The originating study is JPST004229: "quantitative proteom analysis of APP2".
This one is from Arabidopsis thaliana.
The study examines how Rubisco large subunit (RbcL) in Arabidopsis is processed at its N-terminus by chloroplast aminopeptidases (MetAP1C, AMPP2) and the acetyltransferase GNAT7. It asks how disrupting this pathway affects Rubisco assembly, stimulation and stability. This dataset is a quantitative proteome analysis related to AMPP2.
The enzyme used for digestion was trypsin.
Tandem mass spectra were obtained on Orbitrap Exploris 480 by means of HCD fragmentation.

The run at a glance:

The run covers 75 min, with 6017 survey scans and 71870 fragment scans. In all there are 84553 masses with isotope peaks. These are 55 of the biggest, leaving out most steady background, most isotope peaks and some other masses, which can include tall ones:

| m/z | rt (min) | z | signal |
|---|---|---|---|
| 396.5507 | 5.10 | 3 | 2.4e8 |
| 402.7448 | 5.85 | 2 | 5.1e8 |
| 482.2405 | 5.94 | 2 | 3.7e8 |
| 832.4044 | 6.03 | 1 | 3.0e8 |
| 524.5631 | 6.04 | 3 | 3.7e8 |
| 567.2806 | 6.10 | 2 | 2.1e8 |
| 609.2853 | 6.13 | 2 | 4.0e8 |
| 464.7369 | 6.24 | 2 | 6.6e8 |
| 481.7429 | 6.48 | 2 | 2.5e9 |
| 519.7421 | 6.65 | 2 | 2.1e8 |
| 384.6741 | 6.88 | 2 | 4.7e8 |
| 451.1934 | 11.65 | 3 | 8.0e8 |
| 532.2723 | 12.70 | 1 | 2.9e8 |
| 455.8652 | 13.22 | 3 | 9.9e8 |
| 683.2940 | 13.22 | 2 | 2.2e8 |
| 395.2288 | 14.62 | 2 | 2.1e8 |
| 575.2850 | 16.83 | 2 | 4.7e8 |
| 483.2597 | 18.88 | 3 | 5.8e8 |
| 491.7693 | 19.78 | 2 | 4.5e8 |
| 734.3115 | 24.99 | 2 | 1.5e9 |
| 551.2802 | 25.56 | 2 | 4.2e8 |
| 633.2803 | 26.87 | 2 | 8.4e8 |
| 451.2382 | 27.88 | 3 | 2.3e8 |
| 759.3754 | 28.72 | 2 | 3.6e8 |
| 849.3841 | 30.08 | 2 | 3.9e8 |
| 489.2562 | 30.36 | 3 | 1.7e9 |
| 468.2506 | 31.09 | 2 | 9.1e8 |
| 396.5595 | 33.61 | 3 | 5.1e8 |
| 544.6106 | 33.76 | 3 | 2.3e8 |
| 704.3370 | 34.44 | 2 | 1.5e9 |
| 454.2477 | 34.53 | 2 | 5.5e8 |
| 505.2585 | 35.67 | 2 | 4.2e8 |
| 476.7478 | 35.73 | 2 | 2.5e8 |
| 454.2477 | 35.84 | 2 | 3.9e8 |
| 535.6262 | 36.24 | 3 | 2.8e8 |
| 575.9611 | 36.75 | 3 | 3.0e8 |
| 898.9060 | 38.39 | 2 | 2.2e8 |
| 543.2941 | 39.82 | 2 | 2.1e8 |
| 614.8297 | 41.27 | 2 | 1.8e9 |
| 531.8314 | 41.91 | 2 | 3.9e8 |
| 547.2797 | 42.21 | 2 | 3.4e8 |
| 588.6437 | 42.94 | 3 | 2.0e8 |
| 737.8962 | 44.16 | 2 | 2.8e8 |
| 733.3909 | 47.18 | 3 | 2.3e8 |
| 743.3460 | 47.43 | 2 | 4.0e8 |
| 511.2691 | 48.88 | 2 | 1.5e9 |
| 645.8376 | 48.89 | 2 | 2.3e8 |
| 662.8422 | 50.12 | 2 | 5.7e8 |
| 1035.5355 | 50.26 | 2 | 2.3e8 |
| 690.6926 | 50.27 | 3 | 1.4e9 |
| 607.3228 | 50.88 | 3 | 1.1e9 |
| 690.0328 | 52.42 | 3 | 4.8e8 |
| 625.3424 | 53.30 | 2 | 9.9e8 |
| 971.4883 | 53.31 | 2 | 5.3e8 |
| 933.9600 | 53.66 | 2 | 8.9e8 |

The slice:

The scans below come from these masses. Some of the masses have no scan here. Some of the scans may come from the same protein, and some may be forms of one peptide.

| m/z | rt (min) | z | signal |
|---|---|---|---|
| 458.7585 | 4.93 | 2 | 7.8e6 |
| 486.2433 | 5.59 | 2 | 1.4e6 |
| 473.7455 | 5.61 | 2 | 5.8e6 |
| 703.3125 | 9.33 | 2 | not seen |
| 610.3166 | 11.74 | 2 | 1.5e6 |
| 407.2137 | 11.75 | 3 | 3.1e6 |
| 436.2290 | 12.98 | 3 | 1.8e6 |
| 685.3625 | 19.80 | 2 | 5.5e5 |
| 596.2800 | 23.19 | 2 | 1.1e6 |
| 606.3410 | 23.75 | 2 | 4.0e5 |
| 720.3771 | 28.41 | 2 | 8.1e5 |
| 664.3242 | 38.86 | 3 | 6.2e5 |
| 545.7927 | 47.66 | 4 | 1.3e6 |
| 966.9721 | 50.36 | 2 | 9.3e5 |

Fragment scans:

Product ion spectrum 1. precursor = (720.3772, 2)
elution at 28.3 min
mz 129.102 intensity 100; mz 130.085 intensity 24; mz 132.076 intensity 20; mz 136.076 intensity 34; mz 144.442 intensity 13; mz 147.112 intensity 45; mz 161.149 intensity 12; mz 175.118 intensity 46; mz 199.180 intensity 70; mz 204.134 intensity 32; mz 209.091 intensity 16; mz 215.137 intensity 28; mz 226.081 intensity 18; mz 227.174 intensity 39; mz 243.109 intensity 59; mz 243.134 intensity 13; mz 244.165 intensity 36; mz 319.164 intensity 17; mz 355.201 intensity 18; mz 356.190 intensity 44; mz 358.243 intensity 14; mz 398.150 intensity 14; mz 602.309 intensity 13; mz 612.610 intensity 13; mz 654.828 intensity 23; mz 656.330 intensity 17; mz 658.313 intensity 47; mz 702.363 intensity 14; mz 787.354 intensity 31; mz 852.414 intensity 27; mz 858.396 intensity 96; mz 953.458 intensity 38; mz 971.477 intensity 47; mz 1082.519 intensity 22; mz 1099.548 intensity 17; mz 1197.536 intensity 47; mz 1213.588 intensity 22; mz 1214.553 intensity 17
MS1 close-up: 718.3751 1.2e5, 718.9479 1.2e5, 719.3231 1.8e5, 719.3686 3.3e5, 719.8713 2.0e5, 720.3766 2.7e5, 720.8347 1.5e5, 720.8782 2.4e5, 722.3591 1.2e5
Best hit: LINQLAEGNDQPK (confidence 0.99)
What each peak is: 129.102 is y1-H2O | 858.396 is y8 | 199.180 is a2 | 243.109 is int. NQ | 971.477 is y9 | 658.313 is y6 | 147.112 is y1 | 356.190 is int. INQ | 227.174 is b2 | 953.458 is y9-H2O | 244.165 is y2 | 787.354 is y7 | 130.085 is y1-NH3 | 654.828 is y12-H2O^2

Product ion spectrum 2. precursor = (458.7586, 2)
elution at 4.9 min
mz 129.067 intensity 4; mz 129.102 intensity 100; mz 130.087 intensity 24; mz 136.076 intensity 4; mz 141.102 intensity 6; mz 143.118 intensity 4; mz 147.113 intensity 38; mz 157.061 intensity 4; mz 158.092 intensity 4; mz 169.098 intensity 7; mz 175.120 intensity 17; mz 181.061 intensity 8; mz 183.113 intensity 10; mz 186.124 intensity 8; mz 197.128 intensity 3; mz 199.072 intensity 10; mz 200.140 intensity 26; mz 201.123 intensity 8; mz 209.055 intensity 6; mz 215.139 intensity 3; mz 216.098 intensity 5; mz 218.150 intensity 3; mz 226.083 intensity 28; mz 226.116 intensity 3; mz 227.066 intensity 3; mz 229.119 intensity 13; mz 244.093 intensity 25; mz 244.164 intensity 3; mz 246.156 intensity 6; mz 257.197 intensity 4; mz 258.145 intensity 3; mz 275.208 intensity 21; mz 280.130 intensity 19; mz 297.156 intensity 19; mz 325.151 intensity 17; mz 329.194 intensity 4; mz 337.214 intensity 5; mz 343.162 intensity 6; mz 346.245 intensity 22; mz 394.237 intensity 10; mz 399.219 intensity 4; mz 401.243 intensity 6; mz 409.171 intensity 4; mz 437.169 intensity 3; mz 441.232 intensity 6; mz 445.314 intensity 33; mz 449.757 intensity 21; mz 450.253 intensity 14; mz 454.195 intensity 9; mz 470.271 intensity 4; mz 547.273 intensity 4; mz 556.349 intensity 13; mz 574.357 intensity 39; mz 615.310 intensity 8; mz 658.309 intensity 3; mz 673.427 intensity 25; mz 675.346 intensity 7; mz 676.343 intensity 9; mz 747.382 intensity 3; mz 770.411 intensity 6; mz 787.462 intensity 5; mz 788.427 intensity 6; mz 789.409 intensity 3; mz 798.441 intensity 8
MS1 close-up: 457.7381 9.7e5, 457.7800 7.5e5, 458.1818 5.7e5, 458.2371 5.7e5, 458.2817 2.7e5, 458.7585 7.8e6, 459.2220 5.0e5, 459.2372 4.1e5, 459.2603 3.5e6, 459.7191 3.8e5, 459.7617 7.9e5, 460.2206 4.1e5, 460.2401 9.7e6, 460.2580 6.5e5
Best hit: ENVEVAKK (confidence 0.99)
What each peak is: 129.102 is y1-H2O | 574.357 is y5 | 147.113 is y1 | 445.314 is y4 | 226.083 is b2-H2O | 200.140 is int. AK | 673.427 is y6 | 244.093 is b2 | 130.087 is y1-NH3 | 346.245 is y3 | 449.757 is precursor-H2O^2 | 275.208 is y2 | 325.151 is b3-H2O | 556.349 is y5-H2O | 229.119 is int. VE | 394.237 is y7^2 | 454.195 is b4-H2O | 201.123 is int. VE-CO | 343.162 is b3 | 770.411 is b7 | 787.462 is y7 | 216.098 is a2 | 337.214 is y6^2 | 257.197 is y2-H2O | 227.066 is b2-NH3

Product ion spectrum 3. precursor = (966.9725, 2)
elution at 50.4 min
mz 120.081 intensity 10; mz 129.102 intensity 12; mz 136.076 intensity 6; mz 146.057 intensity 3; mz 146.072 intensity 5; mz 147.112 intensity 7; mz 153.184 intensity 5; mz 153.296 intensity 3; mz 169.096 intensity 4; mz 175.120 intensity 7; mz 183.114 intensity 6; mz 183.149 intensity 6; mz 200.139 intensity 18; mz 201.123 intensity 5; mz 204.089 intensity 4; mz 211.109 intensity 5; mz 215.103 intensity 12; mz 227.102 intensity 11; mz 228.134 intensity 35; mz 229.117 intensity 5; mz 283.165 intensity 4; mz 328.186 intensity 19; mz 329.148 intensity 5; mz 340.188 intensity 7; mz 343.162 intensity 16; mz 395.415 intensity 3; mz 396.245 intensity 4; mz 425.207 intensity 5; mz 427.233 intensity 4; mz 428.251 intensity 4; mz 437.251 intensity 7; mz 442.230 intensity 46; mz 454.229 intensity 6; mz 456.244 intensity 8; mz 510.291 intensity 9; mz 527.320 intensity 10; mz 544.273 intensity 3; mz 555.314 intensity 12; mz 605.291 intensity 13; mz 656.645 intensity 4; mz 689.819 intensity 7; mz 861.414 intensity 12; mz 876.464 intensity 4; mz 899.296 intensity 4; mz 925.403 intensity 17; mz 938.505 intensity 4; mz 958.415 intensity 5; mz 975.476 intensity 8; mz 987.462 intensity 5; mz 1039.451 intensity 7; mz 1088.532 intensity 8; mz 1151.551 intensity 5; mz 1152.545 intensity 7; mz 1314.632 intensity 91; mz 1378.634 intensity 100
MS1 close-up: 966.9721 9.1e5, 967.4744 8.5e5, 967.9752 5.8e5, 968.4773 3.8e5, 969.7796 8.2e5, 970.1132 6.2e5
Best hit: VDINIPELNPEM[Oxidation]DVYR (confidence 0.99)
What each peak is: 1378.634 is y11 | 1314.632 is y11-CH4SO | 442.230 is b4 | 328.186 is b3 | 925.403 is y7 | 343.162 is int. DIN | 555.314 is b5 | 861.414 is y7-CH4SO | 215.103 is b2 | 527.320 is a5 | 456.244 is int. DINI | 1088.532 is y9-CH4SO | 437.251 is y3 | 1039.451 is y8 | 175.120 is y1 | 689.819 is y11^2 | 340.188 is int. IPE | 1152.545 is y9 | 454.229 is int. NIPE | 136.076 is immonium Y | 425.207 is b4-NH3

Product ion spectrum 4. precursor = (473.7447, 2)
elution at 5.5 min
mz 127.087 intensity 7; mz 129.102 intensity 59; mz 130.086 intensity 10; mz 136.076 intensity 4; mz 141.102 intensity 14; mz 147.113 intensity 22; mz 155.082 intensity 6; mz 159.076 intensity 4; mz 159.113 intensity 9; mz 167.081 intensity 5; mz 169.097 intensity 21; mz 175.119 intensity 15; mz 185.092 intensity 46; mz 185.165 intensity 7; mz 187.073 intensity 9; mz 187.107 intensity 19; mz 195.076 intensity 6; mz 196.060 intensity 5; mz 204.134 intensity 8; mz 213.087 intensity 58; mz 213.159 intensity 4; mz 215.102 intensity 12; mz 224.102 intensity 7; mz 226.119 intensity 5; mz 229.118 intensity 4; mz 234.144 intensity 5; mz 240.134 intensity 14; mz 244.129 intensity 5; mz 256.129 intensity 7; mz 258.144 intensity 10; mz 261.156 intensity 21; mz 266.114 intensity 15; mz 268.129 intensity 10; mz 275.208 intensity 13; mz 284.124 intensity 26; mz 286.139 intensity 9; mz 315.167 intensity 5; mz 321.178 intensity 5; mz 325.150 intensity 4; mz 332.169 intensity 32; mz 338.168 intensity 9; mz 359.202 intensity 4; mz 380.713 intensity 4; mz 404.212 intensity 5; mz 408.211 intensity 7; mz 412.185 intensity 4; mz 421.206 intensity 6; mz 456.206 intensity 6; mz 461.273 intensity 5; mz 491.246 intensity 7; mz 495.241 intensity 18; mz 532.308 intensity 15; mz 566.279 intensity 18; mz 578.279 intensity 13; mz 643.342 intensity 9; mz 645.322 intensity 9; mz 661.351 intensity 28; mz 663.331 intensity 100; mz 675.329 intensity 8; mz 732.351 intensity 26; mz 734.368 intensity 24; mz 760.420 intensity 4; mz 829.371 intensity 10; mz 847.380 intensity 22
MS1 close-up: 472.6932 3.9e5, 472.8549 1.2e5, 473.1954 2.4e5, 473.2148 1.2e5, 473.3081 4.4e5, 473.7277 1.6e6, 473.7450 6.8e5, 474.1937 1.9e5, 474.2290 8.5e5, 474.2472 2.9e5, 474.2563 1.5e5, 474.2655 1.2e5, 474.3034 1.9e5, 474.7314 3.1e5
Best hit: [Acetyl]-GSVEAGEKK (confidence 0.98)
What each peak is: 129.102 is y1-H2O | 661.351 is y6 | 147.113 is y1 | 532.308 is y5 | 275.208 is y2 | 130.086 is y1-NH3 | 268.129 is b3-H2O | 258.144 is a3 | 286.139 is b3 | 643.342 is y6-H2O | 187.073 is b2 | 461.273 is y4 | 159.076 is a2 | 760.420 is y7 | 380.713 is y7^2
Likely interfering peptide: VDGPSSAEGK, charge 2, m/z 473.73; its peaks: 204.134 is y2 | 215.102 is b2 | 404.212 is y4 | 456.206 is b5 | 491.246 is y5 | 578.279 is y6 | 675.329 is y7 | 732.351 is y8 | 847.380 is y9

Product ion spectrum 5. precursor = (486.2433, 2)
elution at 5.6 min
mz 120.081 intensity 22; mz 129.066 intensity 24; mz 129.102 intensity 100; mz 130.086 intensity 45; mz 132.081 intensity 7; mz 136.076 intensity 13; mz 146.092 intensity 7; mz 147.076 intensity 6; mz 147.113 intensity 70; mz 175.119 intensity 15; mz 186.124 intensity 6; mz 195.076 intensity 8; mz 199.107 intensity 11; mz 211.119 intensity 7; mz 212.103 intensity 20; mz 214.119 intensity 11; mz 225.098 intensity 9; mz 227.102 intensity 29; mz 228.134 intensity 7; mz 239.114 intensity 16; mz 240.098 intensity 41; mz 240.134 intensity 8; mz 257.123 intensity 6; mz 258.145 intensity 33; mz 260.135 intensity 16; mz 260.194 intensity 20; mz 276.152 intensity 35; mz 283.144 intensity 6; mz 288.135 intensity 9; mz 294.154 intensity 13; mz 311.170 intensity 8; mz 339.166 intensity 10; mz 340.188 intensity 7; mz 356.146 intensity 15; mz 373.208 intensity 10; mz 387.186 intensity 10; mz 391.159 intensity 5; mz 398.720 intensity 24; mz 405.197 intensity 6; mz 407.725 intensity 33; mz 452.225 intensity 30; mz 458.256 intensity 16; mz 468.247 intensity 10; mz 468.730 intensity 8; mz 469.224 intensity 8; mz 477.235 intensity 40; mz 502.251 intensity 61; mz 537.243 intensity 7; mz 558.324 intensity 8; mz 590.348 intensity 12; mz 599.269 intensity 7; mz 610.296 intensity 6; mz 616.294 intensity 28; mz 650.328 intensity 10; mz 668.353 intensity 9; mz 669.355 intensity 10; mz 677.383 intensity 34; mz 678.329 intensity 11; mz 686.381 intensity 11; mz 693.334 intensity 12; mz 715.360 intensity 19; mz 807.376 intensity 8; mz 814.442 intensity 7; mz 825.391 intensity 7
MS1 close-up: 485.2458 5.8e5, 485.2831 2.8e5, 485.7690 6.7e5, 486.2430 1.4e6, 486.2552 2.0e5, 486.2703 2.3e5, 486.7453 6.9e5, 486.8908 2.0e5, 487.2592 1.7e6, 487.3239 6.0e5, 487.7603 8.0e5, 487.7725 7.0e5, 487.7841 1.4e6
Best hit: QQVNPEEK (confidence 0.99)
What each peak is: 129.102 is y1-H2O | 147.113 is y1 | 502.251 is y4 | 130.086 is y1-NH3 | 240.098 is b2-NH3 | 477.235 is precursor-H2O^2 | 276.152 is y2 | 258.145 is y2-H2O | 452.225 is b4-H2O | 227.102 is int. PE | 616.294 is y5 | 212.103 is int. NP | 715.360 is y6 | 239.114 is b2-H2O | 356.146 is int. PEE | 678.329 is b6-H2O | 199.107 is int. PE-CO | 214.119 is int. VN | 387.186 is y3-H2O | 339.166 is b3-NH3 | 807.376 is b7-H2O | 311.170 is int. VNP | 228.134 is int. QV | 599.269 is y5-NH3 | 405.197 is y3 | 257.123 is b2 | 186.124 is int. VN-CO
Likely interfering peptide: GVHSGTATLK, charge 2, m/z 485.77; its peaks: 260.194 is y2 | 294.154 is b3 | 590.348 is y6 | 610.296 is b7 | 677.383 is y7 | 814.442 is y8

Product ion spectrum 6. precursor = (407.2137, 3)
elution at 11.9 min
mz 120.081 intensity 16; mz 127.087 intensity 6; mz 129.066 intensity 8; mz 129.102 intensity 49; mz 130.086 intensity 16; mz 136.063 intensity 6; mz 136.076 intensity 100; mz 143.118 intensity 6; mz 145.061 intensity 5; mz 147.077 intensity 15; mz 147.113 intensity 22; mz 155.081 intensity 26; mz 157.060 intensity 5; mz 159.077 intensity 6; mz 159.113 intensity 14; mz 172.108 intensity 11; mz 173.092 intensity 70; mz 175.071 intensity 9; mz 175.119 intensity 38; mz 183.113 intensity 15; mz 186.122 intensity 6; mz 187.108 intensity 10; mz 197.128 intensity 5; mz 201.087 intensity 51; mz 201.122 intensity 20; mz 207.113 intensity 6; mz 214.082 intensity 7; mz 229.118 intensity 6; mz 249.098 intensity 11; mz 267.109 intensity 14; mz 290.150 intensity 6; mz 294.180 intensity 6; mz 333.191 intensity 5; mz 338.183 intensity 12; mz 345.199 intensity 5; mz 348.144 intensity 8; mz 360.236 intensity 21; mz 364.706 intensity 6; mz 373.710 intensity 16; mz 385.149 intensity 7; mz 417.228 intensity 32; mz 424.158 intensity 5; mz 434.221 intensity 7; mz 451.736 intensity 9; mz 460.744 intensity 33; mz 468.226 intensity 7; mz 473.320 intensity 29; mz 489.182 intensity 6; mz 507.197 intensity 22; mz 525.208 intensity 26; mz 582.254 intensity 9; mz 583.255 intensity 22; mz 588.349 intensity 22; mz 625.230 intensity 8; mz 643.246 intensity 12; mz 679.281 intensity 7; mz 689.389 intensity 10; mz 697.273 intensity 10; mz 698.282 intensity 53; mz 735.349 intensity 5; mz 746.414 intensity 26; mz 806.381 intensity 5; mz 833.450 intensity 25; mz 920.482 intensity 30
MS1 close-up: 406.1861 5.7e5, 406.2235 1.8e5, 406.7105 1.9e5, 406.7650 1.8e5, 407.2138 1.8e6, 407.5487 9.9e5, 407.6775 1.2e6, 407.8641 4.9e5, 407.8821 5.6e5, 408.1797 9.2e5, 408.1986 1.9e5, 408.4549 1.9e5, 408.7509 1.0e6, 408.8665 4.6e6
Best hit: AEVSSGTDIGKR (confidence 0.99)
What each peak is: 173.092 is a2 | 201.087 is b2 | 175.119 is y1 | 460.744 is y9^2 | 417.228 is y8^2 | 920.482 is y9 | 473.320 is y4 | 746.414 is y7 | 833.450 is y8 | 588.349 is y5 | 360.236 is y3 | 373.710 is y7^2 | 172.108 is y3-NH3^2 | 689.389 is y6 | 451.736 is y9-H2O^2 | 364.706 is y7-H2O^2 | 345.199 is y6^2

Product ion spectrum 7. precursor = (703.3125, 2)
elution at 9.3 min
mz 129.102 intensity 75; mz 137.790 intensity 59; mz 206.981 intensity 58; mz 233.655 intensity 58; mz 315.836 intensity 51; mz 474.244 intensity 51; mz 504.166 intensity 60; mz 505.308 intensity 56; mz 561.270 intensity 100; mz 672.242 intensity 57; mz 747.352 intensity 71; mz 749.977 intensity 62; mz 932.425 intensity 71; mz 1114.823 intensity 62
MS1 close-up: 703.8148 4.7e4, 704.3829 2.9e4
Best hit: SSGQNGQWSGQNR (confidence 0.90)
What each peak is: 561.270 is y5 | 932.425 is y8 | 747.352 is y6 | 474.244 is y4

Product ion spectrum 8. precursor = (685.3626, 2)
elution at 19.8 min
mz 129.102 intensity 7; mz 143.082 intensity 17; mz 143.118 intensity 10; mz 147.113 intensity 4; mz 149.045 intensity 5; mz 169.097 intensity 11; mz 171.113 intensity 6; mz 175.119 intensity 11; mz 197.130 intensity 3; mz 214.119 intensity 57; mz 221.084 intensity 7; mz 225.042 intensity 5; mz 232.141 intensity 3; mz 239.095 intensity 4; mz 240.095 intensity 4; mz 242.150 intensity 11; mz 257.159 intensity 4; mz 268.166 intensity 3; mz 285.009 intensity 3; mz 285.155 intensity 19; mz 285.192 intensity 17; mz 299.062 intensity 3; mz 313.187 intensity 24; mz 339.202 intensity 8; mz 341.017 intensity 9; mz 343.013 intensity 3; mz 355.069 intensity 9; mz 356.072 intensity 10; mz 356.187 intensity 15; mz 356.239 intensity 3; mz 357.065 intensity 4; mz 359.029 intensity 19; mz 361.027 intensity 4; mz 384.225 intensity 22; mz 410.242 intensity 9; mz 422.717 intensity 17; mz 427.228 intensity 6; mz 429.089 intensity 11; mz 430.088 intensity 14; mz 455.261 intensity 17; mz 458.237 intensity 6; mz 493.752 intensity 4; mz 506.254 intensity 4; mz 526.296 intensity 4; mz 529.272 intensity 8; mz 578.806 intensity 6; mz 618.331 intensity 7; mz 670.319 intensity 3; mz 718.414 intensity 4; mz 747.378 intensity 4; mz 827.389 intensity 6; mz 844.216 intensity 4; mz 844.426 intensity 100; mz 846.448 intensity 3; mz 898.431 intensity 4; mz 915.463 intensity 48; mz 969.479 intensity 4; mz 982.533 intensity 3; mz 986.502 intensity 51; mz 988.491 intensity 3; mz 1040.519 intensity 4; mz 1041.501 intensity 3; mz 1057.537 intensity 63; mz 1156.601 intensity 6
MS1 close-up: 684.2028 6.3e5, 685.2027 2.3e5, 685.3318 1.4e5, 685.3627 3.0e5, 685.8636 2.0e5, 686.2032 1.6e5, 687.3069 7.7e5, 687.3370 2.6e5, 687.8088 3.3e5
Best hit: AAAVAAAPENSNKR (confidence 0.99)
What each peak is: 844.426 is y7 | 1057.537 is y10 | 214.119 is b3 | 986.502 is y9 | 915.463 is y8 | 313.187 is b4 | 384.225 is b5 | 455.261 is b6 | 143.082 is b2 | 285.192 is a4 | 422.717 is y7^2 | 242.150 is int. AAV | 169.097 is int. AP | 175.119 is y1 | 143.118 is int. AV-CO | 529.272 is y10^2 | 618.331 is y5 | 458.237 is y8^2 | 1156.601 is y11 | 171.113 is int. AV | 578.806 is y11^2 | 493.752 is y9^2 | 898.431 is y8-NH3 | 747.378 is y6 | 526.296 is b7 | 969.479 is y9-NH3 | 1040.519 is y10-NH3 | 670.319 is int. PENSNK

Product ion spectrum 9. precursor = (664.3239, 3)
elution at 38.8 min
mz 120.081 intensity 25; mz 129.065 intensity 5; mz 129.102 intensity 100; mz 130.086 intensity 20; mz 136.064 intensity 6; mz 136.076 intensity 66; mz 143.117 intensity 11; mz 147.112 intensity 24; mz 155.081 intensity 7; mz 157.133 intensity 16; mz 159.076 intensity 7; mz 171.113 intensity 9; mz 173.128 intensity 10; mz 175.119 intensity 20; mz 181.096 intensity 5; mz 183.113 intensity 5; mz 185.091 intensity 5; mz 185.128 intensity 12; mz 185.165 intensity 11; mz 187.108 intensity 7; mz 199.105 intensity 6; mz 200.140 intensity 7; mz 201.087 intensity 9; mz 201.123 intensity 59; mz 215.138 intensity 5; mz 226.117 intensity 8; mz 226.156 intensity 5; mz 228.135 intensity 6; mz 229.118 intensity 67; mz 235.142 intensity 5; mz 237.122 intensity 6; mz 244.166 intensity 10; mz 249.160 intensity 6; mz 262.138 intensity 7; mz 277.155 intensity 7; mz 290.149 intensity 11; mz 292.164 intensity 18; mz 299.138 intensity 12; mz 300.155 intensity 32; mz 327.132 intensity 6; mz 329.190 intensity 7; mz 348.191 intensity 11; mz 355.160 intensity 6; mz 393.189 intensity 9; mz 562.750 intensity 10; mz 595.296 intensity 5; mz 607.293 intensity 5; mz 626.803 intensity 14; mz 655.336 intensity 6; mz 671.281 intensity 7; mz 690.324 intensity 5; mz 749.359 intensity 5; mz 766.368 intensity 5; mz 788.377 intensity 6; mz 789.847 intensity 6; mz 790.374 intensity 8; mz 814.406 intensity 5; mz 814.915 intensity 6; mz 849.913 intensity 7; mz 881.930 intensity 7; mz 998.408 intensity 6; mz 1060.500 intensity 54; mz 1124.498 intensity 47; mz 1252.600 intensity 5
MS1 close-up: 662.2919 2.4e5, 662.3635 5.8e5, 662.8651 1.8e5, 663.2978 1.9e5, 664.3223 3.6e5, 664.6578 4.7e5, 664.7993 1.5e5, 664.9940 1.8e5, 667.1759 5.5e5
Best hit: VEAIYYKPQEVYDAM[Oxidation]R (confidence 0.90)
What each peak is: 229.118 is b2 | 136.076 is immonium Y | 201.123 is a2 | 1060.500 is y9-CH4SO | 1124.498 is y9 | 300.155 is b3 | 175.119 is y1 | 626.803 is y10^2 | 348.191 is int. AIY | 562.750 is y9^2 | 393.189 is y3 | 329.190 is y3-CH4SO | 671.281 is y5 | 881.930 is y14^2 | 355.160 is int. PQE | 1252.600 is y10

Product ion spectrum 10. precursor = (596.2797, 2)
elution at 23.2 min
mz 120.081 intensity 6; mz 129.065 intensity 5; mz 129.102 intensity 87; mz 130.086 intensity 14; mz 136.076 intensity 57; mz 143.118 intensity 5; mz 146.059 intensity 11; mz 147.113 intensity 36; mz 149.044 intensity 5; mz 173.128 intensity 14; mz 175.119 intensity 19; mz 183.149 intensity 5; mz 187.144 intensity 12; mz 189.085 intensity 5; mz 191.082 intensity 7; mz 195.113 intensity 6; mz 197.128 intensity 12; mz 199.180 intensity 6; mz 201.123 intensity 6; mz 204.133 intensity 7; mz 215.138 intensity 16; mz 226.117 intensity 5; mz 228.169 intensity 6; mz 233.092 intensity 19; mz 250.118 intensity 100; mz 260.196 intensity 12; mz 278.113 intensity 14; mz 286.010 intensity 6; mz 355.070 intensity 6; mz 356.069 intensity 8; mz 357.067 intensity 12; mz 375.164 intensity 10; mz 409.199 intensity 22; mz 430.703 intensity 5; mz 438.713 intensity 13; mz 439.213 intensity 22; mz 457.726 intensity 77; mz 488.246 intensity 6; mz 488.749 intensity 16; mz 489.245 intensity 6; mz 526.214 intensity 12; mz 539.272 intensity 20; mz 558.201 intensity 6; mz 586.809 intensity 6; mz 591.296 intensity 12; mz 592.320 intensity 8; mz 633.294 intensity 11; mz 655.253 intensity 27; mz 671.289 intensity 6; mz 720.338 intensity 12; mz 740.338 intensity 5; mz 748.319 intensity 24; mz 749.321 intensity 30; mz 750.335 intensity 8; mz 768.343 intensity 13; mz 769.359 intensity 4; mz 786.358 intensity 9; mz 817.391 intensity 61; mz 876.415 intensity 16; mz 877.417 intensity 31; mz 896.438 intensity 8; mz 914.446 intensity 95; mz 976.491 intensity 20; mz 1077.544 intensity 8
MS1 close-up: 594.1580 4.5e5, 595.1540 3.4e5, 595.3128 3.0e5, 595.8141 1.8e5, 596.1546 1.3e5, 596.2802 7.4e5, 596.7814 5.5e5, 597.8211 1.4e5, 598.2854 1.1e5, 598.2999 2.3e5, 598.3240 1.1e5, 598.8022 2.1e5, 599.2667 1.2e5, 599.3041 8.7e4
Best hit: NYPPESDEIK (confidence 0.99)
What each peak is: 250.118 is a2 | 914.446 is y8 | 129.102 is y1-H2O | 457.726 is y8^2 | 817.391 is y7 | 136.076 is immonium Y | 147.113 is y1 | 655.253 is int. PPESDE | 409.199 is y7^2 | 130.086 is y1-NH3 | 278.113 is b2 | 260.196 is y2 | 526.214 is int. PPESD | 720.338 is y6 | 591.296 is y5 | 375.164 is b3 | 896.438 is y8-H2O | 195.113 is int. PP | 671.289 is int. PESDEI | 558.201 is int. PESDE

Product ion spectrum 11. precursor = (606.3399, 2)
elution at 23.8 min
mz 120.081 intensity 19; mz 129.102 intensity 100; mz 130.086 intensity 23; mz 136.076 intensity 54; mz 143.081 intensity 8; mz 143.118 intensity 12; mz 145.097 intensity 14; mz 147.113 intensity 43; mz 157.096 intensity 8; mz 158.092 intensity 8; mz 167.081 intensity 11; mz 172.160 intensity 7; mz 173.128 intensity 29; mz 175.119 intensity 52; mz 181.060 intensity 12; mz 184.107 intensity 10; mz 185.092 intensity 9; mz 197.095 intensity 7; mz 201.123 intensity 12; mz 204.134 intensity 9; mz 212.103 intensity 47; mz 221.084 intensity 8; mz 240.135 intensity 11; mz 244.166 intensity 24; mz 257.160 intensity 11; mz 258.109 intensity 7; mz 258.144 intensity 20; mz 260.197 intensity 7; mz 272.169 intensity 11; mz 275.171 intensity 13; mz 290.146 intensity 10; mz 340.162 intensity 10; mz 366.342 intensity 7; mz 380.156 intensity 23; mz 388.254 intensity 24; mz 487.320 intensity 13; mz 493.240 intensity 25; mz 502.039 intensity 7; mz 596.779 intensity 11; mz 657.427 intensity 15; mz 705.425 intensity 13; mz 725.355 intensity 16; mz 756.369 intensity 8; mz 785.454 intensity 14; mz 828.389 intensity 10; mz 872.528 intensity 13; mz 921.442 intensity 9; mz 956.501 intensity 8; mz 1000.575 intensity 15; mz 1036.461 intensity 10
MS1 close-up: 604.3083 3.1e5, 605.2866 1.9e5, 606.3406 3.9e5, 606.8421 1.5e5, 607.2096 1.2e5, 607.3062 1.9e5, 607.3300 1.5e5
Best hit: PNQNTGIVIQK (confidence 0.99)
What each peak is: 129.102 is y1-H2O | 212.103 is b2 | 147.113 is y1 | 388.254 is y3 | 130.086 is y1-NH3 | 258.144 is y2-NH3 | 725.355 is b7 | 1000.575 is y9 | 657.427 is y6 | 872.528 is y8 | 275.171 is y2 | 487.320 is y4 | 257.160 is y2-H2O | 184.107 is a2 | 340.162 is b3

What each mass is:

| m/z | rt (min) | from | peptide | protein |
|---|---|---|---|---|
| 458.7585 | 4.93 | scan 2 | ENVEVAKK | PME3 |
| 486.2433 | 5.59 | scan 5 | QQVNPEEK | AT4g12340/T4C9_180 (Q9STH7) |
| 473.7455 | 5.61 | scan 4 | [Acetyl]-GSVEAGEKK | CAD4 |
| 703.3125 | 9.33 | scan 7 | SSGQNGQWSGQNR | TIF3C1 |
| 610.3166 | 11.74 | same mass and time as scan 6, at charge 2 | AEVSSGTDIGKR | At5g35170 |
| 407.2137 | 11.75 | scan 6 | AEVSSGTDIGKR | At5g35170 |
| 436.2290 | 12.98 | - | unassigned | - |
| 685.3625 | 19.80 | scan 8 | AAAVAAAPENSNKR | PME3 |
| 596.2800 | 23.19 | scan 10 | NYPPESDEIK | At5g35170 |
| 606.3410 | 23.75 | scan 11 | PNQNTGIVIQK | PME3 |
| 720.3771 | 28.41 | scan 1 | LINQLAEGNDQPK | AT4g12340/T4C9_180 (Q9STH7) |
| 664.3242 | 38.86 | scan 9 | VEAIYYKPQEVYDAM[Oxidation]R | TIF3C1 |
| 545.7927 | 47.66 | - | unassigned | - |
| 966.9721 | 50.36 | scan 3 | VDINIPELNPEM[Oxidation]DVYR | At5g35170 |

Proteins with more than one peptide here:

- Scans 1 and 5: 2 peptides of AT4g12340/T4C9_180 (At4g12340, Q9STH7). These scans cover residues 12-24 and 163-170 of its 170 residues.
- Scans 2, 8 and 11: 3 peptides of Pectinesterase/pectinesterase inhibitor 3 (PME3, O49006). These scans cover residues 296-309, 321-328 and 466-476 of its 592 residues.
- Scans 3, 6 and 10: 3 peptides of Adenylate kinase 5, chloroplastic (At5g35170, Q8VYL1). These scans cover residues 116-127, 217-226 and 344-359 of its 588 residues.
- Scans 7 and 9: 2 peptides of Eukaryotic translation initiation factor 3 subunit C (TIF3C1, O49160). These scans cover residues 419-434 and 856-868 of its 900 residues.